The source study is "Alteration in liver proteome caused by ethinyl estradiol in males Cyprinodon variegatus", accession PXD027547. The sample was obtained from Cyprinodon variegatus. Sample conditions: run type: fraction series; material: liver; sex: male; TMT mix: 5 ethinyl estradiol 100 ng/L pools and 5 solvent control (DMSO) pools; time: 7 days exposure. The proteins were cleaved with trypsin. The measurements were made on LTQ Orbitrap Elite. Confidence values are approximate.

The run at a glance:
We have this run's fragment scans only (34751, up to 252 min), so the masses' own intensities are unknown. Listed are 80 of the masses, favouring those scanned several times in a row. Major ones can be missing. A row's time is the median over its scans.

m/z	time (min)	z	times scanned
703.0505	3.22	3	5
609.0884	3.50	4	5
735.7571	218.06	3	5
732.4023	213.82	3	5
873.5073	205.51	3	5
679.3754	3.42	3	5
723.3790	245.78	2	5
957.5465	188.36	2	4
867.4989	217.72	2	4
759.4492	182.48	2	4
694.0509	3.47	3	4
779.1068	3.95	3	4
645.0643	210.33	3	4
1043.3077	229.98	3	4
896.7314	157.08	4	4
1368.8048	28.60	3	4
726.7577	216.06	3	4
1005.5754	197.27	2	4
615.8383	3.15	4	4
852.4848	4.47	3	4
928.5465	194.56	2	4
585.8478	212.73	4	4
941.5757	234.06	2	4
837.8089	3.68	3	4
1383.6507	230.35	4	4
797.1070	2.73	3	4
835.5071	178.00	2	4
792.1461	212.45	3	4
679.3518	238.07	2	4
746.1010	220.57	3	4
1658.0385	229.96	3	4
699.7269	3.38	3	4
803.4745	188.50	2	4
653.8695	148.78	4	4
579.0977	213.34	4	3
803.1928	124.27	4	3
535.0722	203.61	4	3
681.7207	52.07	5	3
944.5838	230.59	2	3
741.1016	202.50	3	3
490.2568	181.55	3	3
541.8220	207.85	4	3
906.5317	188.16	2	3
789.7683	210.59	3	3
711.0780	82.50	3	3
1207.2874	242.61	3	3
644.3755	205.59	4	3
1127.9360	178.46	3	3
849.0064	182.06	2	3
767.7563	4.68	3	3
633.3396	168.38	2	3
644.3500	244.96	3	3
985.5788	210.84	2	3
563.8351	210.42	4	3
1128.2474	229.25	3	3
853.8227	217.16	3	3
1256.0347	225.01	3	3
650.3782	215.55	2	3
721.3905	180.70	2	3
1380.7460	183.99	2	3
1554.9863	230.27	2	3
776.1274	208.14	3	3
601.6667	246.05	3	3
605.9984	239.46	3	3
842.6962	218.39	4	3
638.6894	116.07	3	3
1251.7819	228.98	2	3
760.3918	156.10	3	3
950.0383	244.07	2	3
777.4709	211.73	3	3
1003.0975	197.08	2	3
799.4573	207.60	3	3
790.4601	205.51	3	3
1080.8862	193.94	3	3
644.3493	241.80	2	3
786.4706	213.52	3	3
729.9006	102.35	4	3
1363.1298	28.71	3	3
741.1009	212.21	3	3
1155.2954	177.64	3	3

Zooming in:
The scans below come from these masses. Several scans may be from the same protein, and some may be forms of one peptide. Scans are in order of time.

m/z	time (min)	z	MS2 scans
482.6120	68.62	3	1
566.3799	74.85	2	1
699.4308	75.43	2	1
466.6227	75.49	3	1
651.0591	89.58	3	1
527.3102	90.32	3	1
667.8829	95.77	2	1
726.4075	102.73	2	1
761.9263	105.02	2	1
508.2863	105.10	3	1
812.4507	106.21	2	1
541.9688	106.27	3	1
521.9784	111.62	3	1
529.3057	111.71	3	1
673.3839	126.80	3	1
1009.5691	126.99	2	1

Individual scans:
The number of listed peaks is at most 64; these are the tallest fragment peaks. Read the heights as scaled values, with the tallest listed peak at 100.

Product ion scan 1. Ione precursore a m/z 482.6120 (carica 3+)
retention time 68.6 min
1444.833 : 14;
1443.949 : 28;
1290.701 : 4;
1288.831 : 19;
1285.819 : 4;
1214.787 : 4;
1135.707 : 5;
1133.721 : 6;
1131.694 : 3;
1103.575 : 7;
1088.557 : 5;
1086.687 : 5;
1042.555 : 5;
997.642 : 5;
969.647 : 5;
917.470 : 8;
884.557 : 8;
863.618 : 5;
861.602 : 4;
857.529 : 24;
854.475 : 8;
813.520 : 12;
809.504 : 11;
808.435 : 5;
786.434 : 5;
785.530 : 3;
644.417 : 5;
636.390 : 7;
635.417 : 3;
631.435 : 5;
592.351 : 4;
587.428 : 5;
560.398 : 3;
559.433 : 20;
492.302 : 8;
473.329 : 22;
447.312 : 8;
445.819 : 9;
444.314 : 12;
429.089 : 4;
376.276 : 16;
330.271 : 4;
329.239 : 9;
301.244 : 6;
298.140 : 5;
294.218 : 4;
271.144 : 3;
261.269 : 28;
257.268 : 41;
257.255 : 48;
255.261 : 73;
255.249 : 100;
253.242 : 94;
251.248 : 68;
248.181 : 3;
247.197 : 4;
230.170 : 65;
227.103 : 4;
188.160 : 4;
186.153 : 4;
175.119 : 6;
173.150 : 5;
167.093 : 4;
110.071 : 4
Interpretation: [TMT6plex]-LSVMH[Carbamidomethyl]SEK[TMT6plex] (40%)
Source protein: Hemoglobin subunit epsilon 1 (A0A3Q2D152) (or a close relative), if the peptide is right
Matched peaks: 230.170 is intact tag | 376.276 is y1 | 854.475 is b5 | 917.470 is y5 | 1103.575 is y7 | 786.434 is y4 | 110.071 is imm H | 592.351 is y3

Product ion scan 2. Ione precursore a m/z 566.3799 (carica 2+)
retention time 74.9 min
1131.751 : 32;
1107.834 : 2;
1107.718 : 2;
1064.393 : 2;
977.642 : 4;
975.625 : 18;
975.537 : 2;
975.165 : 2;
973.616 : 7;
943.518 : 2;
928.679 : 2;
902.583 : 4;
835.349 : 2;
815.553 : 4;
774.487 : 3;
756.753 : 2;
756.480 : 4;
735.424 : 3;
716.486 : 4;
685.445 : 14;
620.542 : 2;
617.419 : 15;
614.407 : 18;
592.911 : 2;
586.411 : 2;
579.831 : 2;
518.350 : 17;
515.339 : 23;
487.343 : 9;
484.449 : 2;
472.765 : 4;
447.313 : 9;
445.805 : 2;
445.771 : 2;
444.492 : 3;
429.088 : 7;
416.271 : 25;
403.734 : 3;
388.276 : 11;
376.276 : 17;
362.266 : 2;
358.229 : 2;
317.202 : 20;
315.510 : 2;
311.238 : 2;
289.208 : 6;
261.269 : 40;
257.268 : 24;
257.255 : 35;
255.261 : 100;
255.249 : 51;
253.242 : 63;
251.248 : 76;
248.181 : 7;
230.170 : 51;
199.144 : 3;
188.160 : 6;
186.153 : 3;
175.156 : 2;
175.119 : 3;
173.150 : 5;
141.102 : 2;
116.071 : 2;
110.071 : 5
Interpretation: [TMT6plex]-SVVVAAK[TMT6plex] (99%)
Source protein: Hemoglobin subunit epsilon 1 (A0A3Q2D152) (or a close relative)
Matched peaks: 230.170 is intact tag | 1131.751 is parent | 416.271 is b2 | 515.339 is b3 | 317.202 is b1 | 614.407 is b4 | 518.350 is y3 | 376.276 is y1 | 617.419 is y4 | 685.445 is b5 | 388.276 is a2 | 447.313 is y2 | 487.343 is a3 | 289.208 is a1 | 716.486 is y5 | 815.553 is y6 | 756.480 is b6 | 586.411 is a4

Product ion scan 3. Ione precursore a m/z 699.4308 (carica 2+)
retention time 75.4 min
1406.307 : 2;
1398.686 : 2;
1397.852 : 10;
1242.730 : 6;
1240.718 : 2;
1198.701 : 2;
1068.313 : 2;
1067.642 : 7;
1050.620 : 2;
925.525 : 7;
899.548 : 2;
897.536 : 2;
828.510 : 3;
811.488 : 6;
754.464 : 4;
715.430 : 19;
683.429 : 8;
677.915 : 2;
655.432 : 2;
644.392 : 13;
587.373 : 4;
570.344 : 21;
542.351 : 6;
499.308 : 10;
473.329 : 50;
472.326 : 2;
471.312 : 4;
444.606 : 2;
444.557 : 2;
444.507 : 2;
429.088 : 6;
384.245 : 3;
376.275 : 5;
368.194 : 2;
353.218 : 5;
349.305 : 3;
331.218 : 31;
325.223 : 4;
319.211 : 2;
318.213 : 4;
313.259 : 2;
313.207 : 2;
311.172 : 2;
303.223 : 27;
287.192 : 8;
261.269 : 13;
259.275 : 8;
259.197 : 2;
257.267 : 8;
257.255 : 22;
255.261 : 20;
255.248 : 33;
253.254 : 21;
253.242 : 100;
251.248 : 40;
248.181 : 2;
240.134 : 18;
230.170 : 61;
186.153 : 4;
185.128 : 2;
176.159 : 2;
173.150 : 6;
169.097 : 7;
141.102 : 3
Interpretation: [TMT6plex]-TPAAIAGNPK[TMT6plex] (99%)
Source protein: Hemoglobin subunit epsilon 1 (A0A3Q2D152) (or a close relative)
Matched peaks: 230.170 is intact tag | 473.329 is y2 | 331.218 is b1 | 303.223 is a1 | 570.344 is b4 | 715.430 is y5 | 240.134 is int(PAA) | 644.392 is y4 | 1397.852 is parent | 499.308 is b3 | 683.429 is b5 | 1067.642 is y9 | 925.525 is b8 | 811.488 is b7 | 542.351 is a4 | 376.275 is y1 | 353.218 is int(PAAI) | 587.373 is y3 | 754.464 is b6 | 471.312 is a3 | 828.510 is y6 | 897.536 is a8 | 899.548 is y7 | 1050.620 is y9-NH3 | 655.432 is a5

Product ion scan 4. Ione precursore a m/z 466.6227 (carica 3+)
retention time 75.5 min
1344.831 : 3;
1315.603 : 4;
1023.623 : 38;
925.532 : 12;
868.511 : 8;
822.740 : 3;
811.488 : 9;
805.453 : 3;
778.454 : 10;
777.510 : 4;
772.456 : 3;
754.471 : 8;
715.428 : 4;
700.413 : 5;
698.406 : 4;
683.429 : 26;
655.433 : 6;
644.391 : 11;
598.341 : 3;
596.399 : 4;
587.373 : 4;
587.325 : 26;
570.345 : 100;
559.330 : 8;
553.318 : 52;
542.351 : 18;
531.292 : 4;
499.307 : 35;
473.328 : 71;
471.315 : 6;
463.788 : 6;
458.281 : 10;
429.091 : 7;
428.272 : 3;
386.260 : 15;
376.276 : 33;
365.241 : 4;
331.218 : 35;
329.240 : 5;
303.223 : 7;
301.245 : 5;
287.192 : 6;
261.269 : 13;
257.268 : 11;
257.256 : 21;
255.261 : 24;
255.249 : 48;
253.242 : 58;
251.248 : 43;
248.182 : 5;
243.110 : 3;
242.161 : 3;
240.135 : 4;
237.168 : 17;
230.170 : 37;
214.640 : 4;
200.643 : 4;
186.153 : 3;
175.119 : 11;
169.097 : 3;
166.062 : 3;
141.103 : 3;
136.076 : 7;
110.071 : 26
The same neutral mass as scan 3, at another charge and at about the same time. Shared peaks include scan 3's b6, b7, b8, y1, y2, y3, y4 and y5.
Interpretation: [TMT6plex]-TPAAIAGNPK[TMT6plex] (99%)
Source protein: Hemoglobin subunit epsilon 1 (A0A3Q2D152) (or a close relative)
Matched peaks: 570.345 is b4 | 473.328 is y2 | 230.170 is intact tag | 499.307 is b3 | 331.218 is b1 | 376.276 is y1 | 683.429 is b5 | 542.351 is a4 | 237.168 is y2++ | 925.532 is b8 | 644.391 is y4 | 811.488 is b7 | 754.471 is b6 | 303.223 is a1 | 471.315 is a3 | 655.433 is a5 | 587.373 is y3 | 240.135 is int(PAA) | 715.428 is y5 | 698.406 is y5-NH3 | 243.110 is int(AGN) | 428.272 is b2

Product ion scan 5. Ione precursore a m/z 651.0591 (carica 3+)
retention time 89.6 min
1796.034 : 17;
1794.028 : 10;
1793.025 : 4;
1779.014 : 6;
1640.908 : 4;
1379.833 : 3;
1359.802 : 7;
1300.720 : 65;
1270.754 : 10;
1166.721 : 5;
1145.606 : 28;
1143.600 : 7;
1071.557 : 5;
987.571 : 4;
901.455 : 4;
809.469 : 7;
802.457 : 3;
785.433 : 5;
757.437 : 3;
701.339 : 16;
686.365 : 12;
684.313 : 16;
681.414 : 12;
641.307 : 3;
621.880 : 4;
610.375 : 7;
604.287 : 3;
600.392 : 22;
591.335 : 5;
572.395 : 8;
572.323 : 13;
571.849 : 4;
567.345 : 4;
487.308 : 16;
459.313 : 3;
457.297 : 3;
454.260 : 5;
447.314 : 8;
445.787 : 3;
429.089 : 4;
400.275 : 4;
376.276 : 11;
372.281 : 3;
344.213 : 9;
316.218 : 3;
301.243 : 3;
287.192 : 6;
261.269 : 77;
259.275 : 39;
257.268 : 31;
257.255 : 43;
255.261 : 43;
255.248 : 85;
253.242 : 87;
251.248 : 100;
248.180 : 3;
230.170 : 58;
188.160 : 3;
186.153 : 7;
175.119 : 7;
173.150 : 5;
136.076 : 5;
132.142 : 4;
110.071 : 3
Interpretation: [TMT6plex]-NLDNVK[TMT6plex]QAYAK[TMT6plex] (90%)
Source protein: Hemoglobin subunit epsilon 1 (A0A3Q2D152) (or a close relative)
Matched peaks: 230.170 is intact tag | 572.323 is b3 | 686.365 is b4 | 681.414 is y4 | 376.276 is y1 | 1270.754 is b7 | 344.213 is b1 | 447.314 is y2 | 610.375 is y3 | 809.469 is y5 | 785.433 is b5 | 136.076 is imm Y | 1166.721 is y6 | 571.849 is b6++ | 457.297 is b2 | 316.218 is a1 | 757.437 is a5 | 1379.833 is y8
Probably mixed in: [TMT6plex]-GLSLPPAC[Carbamidomethyl]TR (2+, m/z 650.87): 175.119 is y1 | 400.275 is b2 | 487.308 is b3 | 600.392 is b4 | 604.287 is y5 | 701.339 is y6 | 901.455 is y8

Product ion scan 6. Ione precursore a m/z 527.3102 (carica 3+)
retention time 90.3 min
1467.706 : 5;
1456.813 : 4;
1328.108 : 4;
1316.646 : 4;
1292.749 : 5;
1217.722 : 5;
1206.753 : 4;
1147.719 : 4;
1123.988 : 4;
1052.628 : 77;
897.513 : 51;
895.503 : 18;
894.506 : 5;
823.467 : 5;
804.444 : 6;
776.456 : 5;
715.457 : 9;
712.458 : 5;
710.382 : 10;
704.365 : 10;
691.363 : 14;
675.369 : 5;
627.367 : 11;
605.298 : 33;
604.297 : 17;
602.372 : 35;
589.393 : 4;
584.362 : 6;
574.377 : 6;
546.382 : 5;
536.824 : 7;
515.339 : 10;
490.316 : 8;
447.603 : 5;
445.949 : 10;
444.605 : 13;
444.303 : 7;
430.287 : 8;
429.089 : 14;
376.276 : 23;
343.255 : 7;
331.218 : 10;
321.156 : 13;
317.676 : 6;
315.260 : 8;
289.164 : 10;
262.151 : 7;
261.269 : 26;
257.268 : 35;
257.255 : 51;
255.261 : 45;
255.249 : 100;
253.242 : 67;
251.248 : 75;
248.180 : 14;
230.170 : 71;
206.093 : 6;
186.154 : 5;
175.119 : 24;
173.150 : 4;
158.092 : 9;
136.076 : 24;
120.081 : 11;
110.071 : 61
Interpretation: [TMT6plex]-TVM[Oxidation]GGLETAVK[TMT6plex] (90%)
Source protein: Hemoglobin subunit epsilon 1 (A0A3Q2D152) (or a close relative)
Matched peaks: 230.170 is intact tag | 376.276 is y1 | 691.363 is b5 | 627.367 is b5-CH4SO | 331.218 is b1 | 430.287 is b2 | 804.444 is b6 | 546.382 is y3 | 776.456 is a6

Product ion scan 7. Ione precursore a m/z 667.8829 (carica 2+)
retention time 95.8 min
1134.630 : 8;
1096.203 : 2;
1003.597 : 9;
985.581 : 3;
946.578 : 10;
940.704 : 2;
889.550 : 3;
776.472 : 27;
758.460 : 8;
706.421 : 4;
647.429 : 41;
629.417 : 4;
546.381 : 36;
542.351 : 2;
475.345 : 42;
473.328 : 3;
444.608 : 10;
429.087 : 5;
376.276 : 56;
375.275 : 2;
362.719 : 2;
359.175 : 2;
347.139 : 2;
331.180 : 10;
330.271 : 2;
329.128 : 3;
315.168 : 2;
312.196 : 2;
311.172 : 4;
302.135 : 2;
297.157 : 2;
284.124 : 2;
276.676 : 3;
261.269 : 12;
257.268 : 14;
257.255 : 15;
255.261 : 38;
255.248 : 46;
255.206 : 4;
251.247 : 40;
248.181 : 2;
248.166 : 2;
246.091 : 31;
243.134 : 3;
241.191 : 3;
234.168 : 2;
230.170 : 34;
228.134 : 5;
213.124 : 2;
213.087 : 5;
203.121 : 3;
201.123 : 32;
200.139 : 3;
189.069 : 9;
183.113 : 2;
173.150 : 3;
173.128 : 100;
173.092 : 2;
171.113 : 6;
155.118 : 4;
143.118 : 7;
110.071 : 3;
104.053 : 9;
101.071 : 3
Interpretation: TVMGGLETAVK[TMT6plex] (99%)
Source protein: Hemoglobin subunit epsilon 1 (A0A3Q2D152) (or a close relative)
Matched peaks: 173.128 is a2 | 376.276 is y1 | 475.345 is y2 | 647.429 is y4 | 546.381 is y3 | 230.170 is intact tag | 201.123 is b2 | 246.091 is int(MGG) | 776.472 is y5 | 946.578 is y7 | 104.053 is imm M | 189.069 is int(MG) | 1003.597 is y8 | 758.460 is y5-H2O | 1134.630 is y9 | 143.118 is int(GL-CO) | 171.113 is int(GL) | 228.134 is int(GGL) | 629.417 is y4-H2O | 243.134 is int(LE) | 889.550 is y6 | 985.581 is y8-H2O | 359.175 is int(MGGL) | 183.113 is b2-H2O | 302.135 is int(ETA) | 284.124 is int(ETA-H2O) | 173.092 is int(TA)

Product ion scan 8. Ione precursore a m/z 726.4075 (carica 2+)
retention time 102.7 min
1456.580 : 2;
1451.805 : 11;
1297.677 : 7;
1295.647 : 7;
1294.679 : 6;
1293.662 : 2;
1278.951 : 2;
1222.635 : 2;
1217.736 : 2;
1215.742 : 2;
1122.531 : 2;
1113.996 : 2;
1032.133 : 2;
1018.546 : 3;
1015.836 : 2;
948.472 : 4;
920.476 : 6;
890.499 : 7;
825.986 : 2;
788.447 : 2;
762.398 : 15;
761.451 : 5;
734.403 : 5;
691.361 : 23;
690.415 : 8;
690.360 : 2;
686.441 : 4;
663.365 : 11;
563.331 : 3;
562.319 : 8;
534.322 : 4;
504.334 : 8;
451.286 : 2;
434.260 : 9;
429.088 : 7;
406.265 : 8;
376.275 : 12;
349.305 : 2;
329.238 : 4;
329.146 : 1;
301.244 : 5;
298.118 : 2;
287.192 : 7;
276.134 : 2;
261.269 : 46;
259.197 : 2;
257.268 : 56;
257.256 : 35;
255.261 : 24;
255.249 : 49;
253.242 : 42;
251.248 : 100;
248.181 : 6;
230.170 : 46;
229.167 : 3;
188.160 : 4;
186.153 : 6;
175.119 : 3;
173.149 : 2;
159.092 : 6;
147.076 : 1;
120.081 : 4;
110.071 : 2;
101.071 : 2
Interpretation: [TMT6plex]-GFQEAWQK[TMT6plex] (99%)
Source protein: Hemoglobin subunit epsilon 1 (A0A3Q2D152) (or a close relative)
Matched peaks: 230.170 is intact tag | 691.361 is b4 | 762.398 is b5 | 376.275 is y1 | 1451.805 is parent | 663.365 is a4 | 434.260 is b2 | 690.415 is y3 | 562.319 is b3 | 504.334 is y2 | 406.265 is a2 | 287.192 is b1 | 890.499 is y5 | 159.092 is imm W | 734.403 is a5 | 761.451 is y4 | 534.322 is a3 | 948.472 is b6 | 120.081 is imm F | 1018.546 is y6 | 259.197 is a1 | 101.071 is imm Q

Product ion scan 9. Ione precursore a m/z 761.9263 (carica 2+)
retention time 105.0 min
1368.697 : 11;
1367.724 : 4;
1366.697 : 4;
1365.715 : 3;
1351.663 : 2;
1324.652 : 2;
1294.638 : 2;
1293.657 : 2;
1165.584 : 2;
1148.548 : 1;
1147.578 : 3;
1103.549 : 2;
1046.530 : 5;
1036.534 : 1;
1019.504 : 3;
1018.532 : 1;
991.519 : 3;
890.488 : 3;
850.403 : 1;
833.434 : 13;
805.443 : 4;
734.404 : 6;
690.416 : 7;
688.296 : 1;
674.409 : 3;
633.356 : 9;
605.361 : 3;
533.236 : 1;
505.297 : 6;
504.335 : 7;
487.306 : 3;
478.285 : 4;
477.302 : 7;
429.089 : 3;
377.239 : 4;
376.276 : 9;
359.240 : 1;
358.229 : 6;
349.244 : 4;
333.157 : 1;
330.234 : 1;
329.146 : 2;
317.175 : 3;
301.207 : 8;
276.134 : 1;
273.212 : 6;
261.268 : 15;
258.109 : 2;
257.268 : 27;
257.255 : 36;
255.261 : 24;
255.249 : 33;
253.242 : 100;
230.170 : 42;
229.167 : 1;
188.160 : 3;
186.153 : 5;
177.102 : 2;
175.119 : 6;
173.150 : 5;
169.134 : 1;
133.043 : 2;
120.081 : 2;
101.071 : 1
Compared with scan 8, the neutral mass is about 71.04 Da heavier. The peaks in common include that scan's y1, y2, y3 and y5. Moved by the same mass: scan 8's b1 to 358.229 (b2 here), b2 to 505.297 (b3 here), b3 to 633.356 (b4 here), b5 to 833.434 (b6 here).
Interpretation: [TMT6plex]-AGFQEAWQK[TMT6plex] (99%)
Source protein: Hemoglobin subunit epsilon 1 (A0A3Q2D152) (or a close relative)
Matched peaks: 230.170 is intact tag | 833.434 is b6 | 633.356 is b4 | 376.276 is y1 | 301.207 is b1 | 504.335 is y2 | 690.416 is y3 | 477.302 is a3 | 358.229 is b2 | 505.297 is b3 | 273.212 is a1 | 805.443 is a6 | 890.488 is y5 | 1147.578 is b8 | 605.361 is a4 | 487.306 is y2-NH3 | 120.081 is imm F | 101.071 is imm Q | 330.234 is a2

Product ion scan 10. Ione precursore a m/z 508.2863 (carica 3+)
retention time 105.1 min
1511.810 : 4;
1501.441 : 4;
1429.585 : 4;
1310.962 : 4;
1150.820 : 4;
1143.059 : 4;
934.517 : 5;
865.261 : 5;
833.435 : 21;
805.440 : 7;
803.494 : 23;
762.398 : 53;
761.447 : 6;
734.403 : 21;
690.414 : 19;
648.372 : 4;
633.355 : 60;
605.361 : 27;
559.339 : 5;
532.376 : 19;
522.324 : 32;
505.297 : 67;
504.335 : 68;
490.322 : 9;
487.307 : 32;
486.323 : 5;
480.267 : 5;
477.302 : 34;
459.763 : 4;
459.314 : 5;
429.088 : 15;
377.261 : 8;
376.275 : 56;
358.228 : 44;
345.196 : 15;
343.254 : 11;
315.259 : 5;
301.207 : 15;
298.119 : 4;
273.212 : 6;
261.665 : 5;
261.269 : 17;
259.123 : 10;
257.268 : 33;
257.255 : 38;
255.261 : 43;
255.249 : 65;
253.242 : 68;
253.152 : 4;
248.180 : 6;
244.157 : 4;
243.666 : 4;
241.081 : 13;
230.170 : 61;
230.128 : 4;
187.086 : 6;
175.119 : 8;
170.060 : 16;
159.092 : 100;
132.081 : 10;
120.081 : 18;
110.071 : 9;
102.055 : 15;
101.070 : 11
The same neutral mass as scan 9, in a different charge state and at about the same time. The peaks in common include that scan's b1, b2, b3, b4, b6, y1, y2 and y3.
Interpretation: [TMT6plex]-AGFQEAWQK[TMT6plex] (99%)
Source protein: Hemoglobin subunit epsilon 1 (A0A3Q2D152) (or a close relative)
Matched peaks: 159.092 is imm W | 504.335 is y2 | 505.297 is b3 | 230.170 is intact tag | 633.355 is b4 | 376.275 is y1 | 762.398 is b5 | 358.228 is b2 | 477.302 is a3 | 487.307 is y2-NH3 | 605.361 is a4 | 734.403 is a5 | 833.435 is b6 | 690.414 is y3 | 120.081 is imm F | 301.207 is b1 | 102.055 is imm E | 101.070 is imm Q | 805.440 is a6 | 761.447 is y4 | 273.212 is a1 | 486.323 is y2-H2O | 244.157 is y2-NH3++

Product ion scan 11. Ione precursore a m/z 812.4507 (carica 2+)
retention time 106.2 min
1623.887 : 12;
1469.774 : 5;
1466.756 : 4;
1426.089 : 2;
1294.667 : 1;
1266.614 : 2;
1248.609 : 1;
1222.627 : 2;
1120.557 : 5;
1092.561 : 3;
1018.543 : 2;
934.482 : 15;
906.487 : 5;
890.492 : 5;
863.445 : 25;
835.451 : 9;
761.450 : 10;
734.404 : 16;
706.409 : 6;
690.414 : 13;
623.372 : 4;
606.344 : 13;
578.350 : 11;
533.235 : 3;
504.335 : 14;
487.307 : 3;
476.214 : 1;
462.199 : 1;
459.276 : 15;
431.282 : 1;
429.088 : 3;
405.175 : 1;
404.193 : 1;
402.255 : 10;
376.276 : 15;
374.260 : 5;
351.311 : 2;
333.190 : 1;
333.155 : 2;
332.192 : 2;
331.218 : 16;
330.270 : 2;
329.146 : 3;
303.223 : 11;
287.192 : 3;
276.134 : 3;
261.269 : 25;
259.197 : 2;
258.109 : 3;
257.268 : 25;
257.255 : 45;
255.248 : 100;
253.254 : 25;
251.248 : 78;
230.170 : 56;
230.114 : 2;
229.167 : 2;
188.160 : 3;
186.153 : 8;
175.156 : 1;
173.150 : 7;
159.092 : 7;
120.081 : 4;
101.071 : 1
Against scan 9, the neutral mass is about 101.05 Da heavier. The peaks in common include scan 9's y1, y2, y3 and y5. Moved by the same mass: that scan's b1 to 402.255 (b2 here), b2 to 459.276 (b3 here), b3 to 606.344 (b4 here), b4 to 734.404 (b5 here), b6 to 934.482 (b7 here).
Interpretation: [TMT6plex]-TAGFQEAWQK[TMT6plex] (99%)
Source protein: Hemoglobin subunit epsilon 1 (A0A3Q2D152) (or a close relative)
Matched peaks: 230.170 is intact tag | 863.445 is b6 | 331.218 is b1 | 734.404 is b5 | 934.482 is b7 | 459.276 is b3 | 376.276 is y1 | 504.335 is y2 | 690.414 is y3 | 606.344 is b4 | 1623.887 is parent | 578.350 is a4 | 303.223 is a1 | 402.255 is b2 | 761.450 is y4 | 835.451 is a6 | 159.092 is imm W | 706.409 is a5 | 374.260 is a2 | 890.492 is y5 | 1120.557 is b8 | 906.487 is a7 | 120.081 is imm F | 276.134 is int(AGF) | 487.307 is y2-NH3 | 329.146 is int(QEA) | 1092.561 is a8 | 333.155 is int(GFQ) | 1018.543 is y6 | 1248.609 is b9 | 405.175 is int(FQE) | 431.282 is a3 | 101.071 is imm Q | 404.193 is int(AGFQ) | 476.214 is int(FQEA) | 462.199 is int(GFQE)

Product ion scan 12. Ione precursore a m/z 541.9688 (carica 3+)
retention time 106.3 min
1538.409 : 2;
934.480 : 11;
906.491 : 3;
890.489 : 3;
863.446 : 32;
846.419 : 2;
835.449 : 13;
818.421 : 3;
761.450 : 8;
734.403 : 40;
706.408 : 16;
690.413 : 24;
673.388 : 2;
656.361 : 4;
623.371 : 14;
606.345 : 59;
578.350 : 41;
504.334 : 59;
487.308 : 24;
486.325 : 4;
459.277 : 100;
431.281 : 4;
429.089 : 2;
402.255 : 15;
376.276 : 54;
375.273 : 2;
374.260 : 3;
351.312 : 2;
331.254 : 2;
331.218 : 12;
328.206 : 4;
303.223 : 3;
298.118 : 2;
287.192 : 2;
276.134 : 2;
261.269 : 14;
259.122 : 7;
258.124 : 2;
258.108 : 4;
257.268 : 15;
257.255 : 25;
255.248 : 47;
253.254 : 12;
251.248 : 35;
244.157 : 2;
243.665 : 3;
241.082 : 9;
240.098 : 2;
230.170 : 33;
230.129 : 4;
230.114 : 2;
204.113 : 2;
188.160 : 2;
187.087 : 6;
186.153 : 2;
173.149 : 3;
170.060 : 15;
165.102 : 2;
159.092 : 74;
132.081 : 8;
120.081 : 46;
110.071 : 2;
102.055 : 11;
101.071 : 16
Same neutral mass as scan 11, in a different charge state and at about the same time. The peaks in common include scan 11's b5, b6, b7, y1, y2, y3, y4 and y5.
Interpretation: [TMT6plex]-TAGFQEAWQK[TMT6plex] (99%)
Source protein: Hemoglobin subunit epsilon 1 (A0A3Q2D152) (or a close relative)
Matched peaks: 459.277 is b3 | 159.092 is imm W | 504.334 is y2 | 606.345 is b4 | 376.276 is y1 | 120.081 is imm F | 578.350 is a4 | 734.403 is b5 | 230.170 is intact tag | 863.446 is b6 | 690.413 is y3 | 487.308 is y2-NH3 | 706.408 is a5 | 101.071 is imm Q | 402.255 is b2 | 835.449 is a6 | 331.218 is b1 | 102.055 is imm E | 934.480 is b7 | 761.450 is y4 | 431.281 is a3 | 230.129 is int(AW-CO) | 486.325 is y2-H2O | 258.108 is int(QE) | 906.491 is a7 | 303.223 is a1 | 374.260 is a2 | 890.489 is y5 | 846.419 is b6-NH3 | 230.114 is int(QE-CO) | 276.134 is int(FQ) | 258.124 is int(AW) | 244.157 is y2-NH3++ | 240.098 is int(QE-H2O) | 673.388 is y3-NH3

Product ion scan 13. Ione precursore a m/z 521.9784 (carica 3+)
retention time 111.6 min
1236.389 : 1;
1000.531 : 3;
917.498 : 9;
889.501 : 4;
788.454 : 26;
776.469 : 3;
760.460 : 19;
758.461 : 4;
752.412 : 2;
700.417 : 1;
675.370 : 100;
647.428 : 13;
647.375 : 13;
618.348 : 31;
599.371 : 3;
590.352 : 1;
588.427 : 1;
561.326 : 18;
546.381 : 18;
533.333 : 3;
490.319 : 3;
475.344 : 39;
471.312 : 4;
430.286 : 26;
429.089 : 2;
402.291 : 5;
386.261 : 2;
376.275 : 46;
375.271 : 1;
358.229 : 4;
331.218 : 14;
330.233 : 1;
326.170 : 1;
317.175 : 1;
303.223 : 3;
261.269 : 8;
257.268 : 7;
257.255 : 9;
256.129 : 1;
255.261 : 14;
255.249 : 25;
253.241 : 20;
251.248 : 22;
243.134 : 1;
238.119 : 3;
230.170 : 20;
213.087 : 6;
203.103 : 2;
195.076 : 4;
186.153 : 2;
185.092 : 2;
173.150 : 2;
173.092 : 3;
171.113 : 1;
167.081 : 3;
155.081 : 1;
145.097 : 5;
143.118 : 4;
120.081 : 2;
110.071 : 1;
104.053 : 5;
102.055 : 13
Compared with scan 7, the neutral mass is about 229.16 Da heavier. Recurring here: that scan's y1, y2, y3, y4 and y5. Shifted by that mass: that scan's b2 to 430.286.
Interpretation: [TMT6plex]-TVMGGLETAVK[TMT6plex] (99%)
Source protein: Hemoglobin subunit epsilon 1 (A0A3Q2D152) (or a close relative)
Matched peaks: 675.370 is b5 | 376.275 is y1 | 475.344 is y2 | 618.348 is b4 | 430.286 is b2 | 788.454 is b6 | 230.170 is intact tag | 760.460 is a6 | 561.326 is b3 | 546.381 is y3 | 331.218 is b1 | 647.375 is a5 | 647.428 is y4 | 102.055 is imm E | 917.498 is b7 | 145.097 is int(TA-CO) | 402.291 is a2 | 104.053 is imm M | 758.461 is y5-H2O | 143.118 is int(GL-CO) | 889.501 is a7 | 533.333 is a3 | 303.223 is a1 | 1000.531 is b8-H2O | 173.092 is int(TA) | 776.469 is y5 | 590.352 is a4 | 243.134 is int(LE) | 171.113 is int(GL) | 155.081 is int(TA-H2O)

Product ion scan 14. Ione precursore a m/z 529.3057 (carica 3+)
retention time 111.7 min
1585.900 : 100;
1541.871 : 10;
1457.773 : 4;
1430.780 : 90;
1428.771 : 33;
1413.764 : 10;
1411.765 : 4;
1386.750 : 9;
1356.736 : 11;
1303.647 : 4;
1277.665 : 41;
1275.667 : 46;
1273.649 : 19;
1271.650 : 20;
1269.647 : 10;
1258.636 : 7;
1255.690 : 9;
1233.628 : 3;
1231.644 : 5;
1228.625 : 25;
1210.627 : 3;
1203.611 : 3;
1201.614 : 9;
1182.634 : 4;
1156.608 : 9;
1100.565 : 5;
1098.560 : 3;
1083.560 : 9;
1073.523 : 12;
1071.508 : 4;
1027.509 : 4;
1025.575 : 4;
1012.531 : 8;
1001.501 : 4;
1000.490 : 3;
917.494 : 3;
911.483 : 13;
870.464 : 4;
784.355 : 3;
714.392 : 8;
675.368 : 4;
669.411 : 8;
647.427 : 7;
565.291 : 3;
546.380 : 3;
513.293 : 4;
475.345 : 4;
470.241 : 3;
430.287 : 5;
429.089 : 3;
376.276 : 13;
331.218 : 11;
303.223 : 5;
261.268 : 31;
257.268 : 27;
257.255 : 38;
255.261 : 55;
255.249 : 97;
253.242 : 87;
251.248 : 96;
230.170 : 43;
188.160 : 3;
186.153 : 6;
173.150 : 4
Interpretation: [TMT6plex]-TVMGGLETAVK[TMT6plex] + a sodium ion in place of a proton (+21.982 Da) (site open) (40%)
Source protein: Hemoglobin subunit epsilon 1 (A0A3Q2D152) (or a close relative), if the peptide is right
Matched peaks: 1585.900 is parent | 230.170 is intact tag | 376.276 is y1 | 331.218 is b1 | 1156.608 is y9 | 1255.690 is y10 | 647.427 is y4 | 430.287 is b2 | 303.223 is a1 | 1182.634 is a10 | 475.345 is y2 | 1025.575 is y8 | 513.293 is y8++ | 675.368 is b5 | 546.380 is y3 | 1210.627 is b10

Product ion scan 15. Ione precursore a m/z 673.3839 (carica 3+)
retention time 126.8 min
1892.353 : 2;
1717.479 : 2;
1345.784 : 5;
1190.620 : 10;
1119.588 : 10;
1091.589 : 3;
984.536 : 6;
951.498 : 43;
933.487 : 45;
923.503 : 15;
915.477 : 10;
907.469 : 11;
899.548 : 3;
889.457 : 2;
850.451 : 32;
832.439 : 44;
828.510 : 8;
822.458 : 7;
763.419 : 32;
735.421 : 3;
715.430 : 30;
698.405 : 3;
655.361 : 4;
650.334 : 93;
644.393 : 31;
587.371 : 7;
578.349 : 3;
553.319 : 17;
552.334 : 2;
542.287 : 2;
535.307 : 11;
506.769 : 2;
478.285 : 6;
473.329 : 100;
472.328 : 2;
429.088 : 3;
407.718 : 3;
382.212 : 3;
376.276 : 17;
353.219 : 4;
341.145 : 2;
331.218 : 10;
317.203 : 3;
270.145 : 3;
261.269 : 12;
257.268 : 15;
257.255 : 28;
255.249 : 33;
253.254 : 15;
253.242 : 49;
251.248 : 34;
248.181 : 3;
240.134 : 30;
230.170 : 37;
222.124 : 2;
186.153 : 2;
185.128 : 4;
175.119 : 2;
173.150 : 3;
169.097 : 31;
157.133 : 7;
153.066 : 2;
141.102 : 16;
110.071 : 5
Relative to scan 3, this peptide measures about 620.28 Da heavier. Shared peaks include that scan's b1, y1, y2, y3, y4, y5, y6 and y7. Moved by the same mass: scan 3's b3 to 1119.588 (b9 here), b4 to 1190.620 (b10 here).
Interpretation: [TMT6plex]-TFGDLSTPAAIAGNPK[TMT6plex] (99%)
Source protein: Hemoglobin subunit epsilon 1 (A0A3Q2D152) (or a close relative)
Matched peaks: 473.329 is y2 | 650.334 is b4 | 933.487 is b7-H2O | 832.439 is b6-H2O | 951.498 is b7 | 230.170 is intact tag | 763.419 is b5 | 850.451 is b6 | 644.393 is y4 | 169.097 is int(PA) | 715.430 is y5 | 240.134 is int(PAA) | 376.276 is y1 | 141.102 is int(PA-CO) | 923.503 is a7 | 535.307 is b3 | 1119.588 is b9 | 331.218 is b1 | 1190.620 is b10 | 828.510 is y6 | 157.133 is int(AI-CO) | 587.371 is y3 | 822.458 is a6 | 478.285 is b2 | 185.128 is int(AI) | 353.219 is int(PAAI) | 899.548 is y7 | 1091.589 is a9 | 735.421 is a5 | 698.405 is y5-NH3 | 270.145 is int(TPA)

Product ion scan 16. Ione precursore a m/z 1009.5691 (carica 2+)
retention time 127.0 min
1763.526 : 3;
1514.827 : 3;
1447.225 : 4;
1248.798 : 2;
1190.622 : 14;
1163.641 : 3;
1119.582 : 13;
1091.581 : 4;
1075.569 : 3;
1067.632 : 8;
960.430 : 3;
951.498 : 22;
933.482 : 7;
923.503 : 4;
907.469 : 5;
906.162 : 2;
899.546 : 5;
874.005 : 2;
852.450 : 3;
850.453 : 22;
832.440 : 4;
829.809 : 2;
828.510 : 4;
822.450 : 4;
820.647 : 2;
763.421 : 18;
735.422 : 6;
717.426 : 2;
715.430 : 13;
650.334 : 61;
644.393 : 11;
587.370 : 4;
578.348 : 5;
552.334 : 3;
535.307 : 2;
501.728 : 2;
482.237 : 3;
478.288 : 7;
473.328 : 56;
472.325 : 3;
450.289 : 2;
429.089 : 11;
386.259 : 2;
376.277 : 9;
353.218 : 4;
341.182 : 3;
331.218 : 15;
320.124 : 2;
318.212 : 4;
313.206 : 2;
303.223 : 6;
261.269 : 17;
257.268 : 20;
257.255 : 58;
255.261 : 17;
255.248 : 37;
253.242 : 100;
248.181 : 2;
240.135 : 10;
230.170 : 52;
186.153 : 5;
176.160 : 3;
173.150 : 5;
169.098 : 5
The same neutral mass as scan 15, at another charge and at about the same time. The peaks in common include that scan's b10, y1, y2, y3, y4, y5, y6 and y7.
Interpretation: [TMT6plex]-TFGDLSTPAAIAGNPK[TMT6plex] (99%)
Source protein: Hemoglobin subunit epsilon 1 (A0A3Q2D152) (or a close relative)
Matched peaks: 650.334 is b4 | 473.328 is y2 | 230.170 is intact tag | 951.498 is b7 | 850.453 is b6 | 763.421 is b5 | 331.218 is b1 | 1190.622 is b10 | 715.430 is y5 | 1119.582 is b9 | 644.393 is y4 | 240.135 is int(PAA) | 376.277 is y1 | 1067.632 is y9 | 478.288 is b2 | 933.482 is b7-H2O | 303.223 is a1 | 735.422 is a5 | 899.546 is y7 | 169.098 is int(PA) | 587.370 is y3 | 828.510 is y6 | 822.450 is a6 | 353.218 is int(PAAI) | 832.440 is b6-H2O | 923.503 is a7 | 341.182 is int(TPAA) | 320.124 is int(FGD) | 450.289 is a2 | 535.307 is b3

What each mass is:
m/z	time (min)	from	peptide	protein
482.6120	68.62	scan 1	[TMT6plex]-LSVMH[Carbamidomethyl]SEK[TMT6plex] (only a guess)	Hemoglobin subunit epsilon 1 (A0A3Q2D152) (or a close relative), if the peptide is right
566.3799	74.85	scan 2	[TMT6plex]-SVVVAAK[TMT6plex]	Hemoglobin subunit epsilon 1 (A0A3Q2D152) (or a close relative)
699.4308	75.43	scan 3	[TMT6plex]-TPAAIAGNPK[TMT6plex]	Hemoglobin subunit epsilon 1 (A0A3Q2D152) (or a close relative)
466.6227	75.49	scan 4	[TMT6plex]-TPAAIAGNPK[TMT6plex]	Hemoglobin subunit epsilon 1 (A0A3Q2D152) (or a close relative)
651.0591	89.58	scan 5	[TMT6plex]-NLDNVK[TMT6plex]QAYAK[TMT6plex]	Hemoglobin subunit epsilon 1 (A0A3Q2D152) (or a close relative)
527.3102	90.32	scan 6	[TMT6plex]-TVM[Oxidation]GGLETAVK[TMT6plex]	Hemoglobin subunit epsilon 1 (A0A3Q2D152) (or a close relative)
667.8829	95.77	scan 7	TVMGGLETAVK[TMT6plex]	Hemoglobin subunit epsilon 1 (A0A3Q2D152) (or a close relative)
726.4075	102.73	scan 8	[TMT6plex]-GFQEAWQK[TMT6plex]	Hemoglobin subunit epsilon 1 (A0A3Q2D152) (or a close relative)
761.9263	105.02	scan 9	[TMT6plex]-AGFQEAWQK[TMT6plex]	Hemoglobin subunit epsilon 1 (A0A3Q2D152) (or a close relative)
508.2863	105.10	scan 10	[TMT6plex]-AGFQEAWQK[TMT6plex]	Hemoglobin subunit epsilon 1 (A0A3Q2D152) (or a close relative)
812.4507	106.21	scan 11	[TMT6plex]-TAGFQEAWQK[TMT6plex]	Hemoglobin subunit epsilon 1 (A0A3Q2D152) (or a close relative)
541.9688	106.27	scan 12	[TMT6plex]-TAGFQEAWQK[TMT6plex]	Hemoglobin subunit epsilon 1 (A0A3Q2D152) (or a close relative)
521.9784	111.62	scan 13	[TMT6plex]-TVMGGLETAVK[TMT6plex]	Hemoglobin subunit epsilon 1 (A0A3Q2D152) (or a close relative)
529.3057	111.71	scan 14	[TMT6plex]-TVMGGLETAVK[TMT6plex], carrying a sodium ion in place of a proton (+21.982 Da) at an undetermined site (only a guess)	Hemoglobin subunit epsilon 1 (A0A3Q2D152) (or a close relative), if the peptide is right
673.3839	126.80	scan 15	[TMT6plex]-TFGDLSTPAAIAGNPK[TMT6plex]	Hemoglobin subunit epsilon 1 (A0A3Q2D152) (or a close relative)
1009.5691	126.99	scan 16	[TMT6plex]-TFGDLSTPAAIAGNPK[TMT6plex]	Hemoglobin subunit epsilon 1 (A0A3Q2D152) (or a close relative)

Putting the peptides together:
- Scans 2, 3, 4, 5, 6, 7, 8, 9, 10, 11, 12, 13, 15 and 16: 8 peptides of Hemoglobin subunit epsilon 1 (A0A3Q2D152). These scans cover residues 45-60, 67-88, 112-118 and 125-134 of its 148 residues. Scans 1 and 14 may belong here too.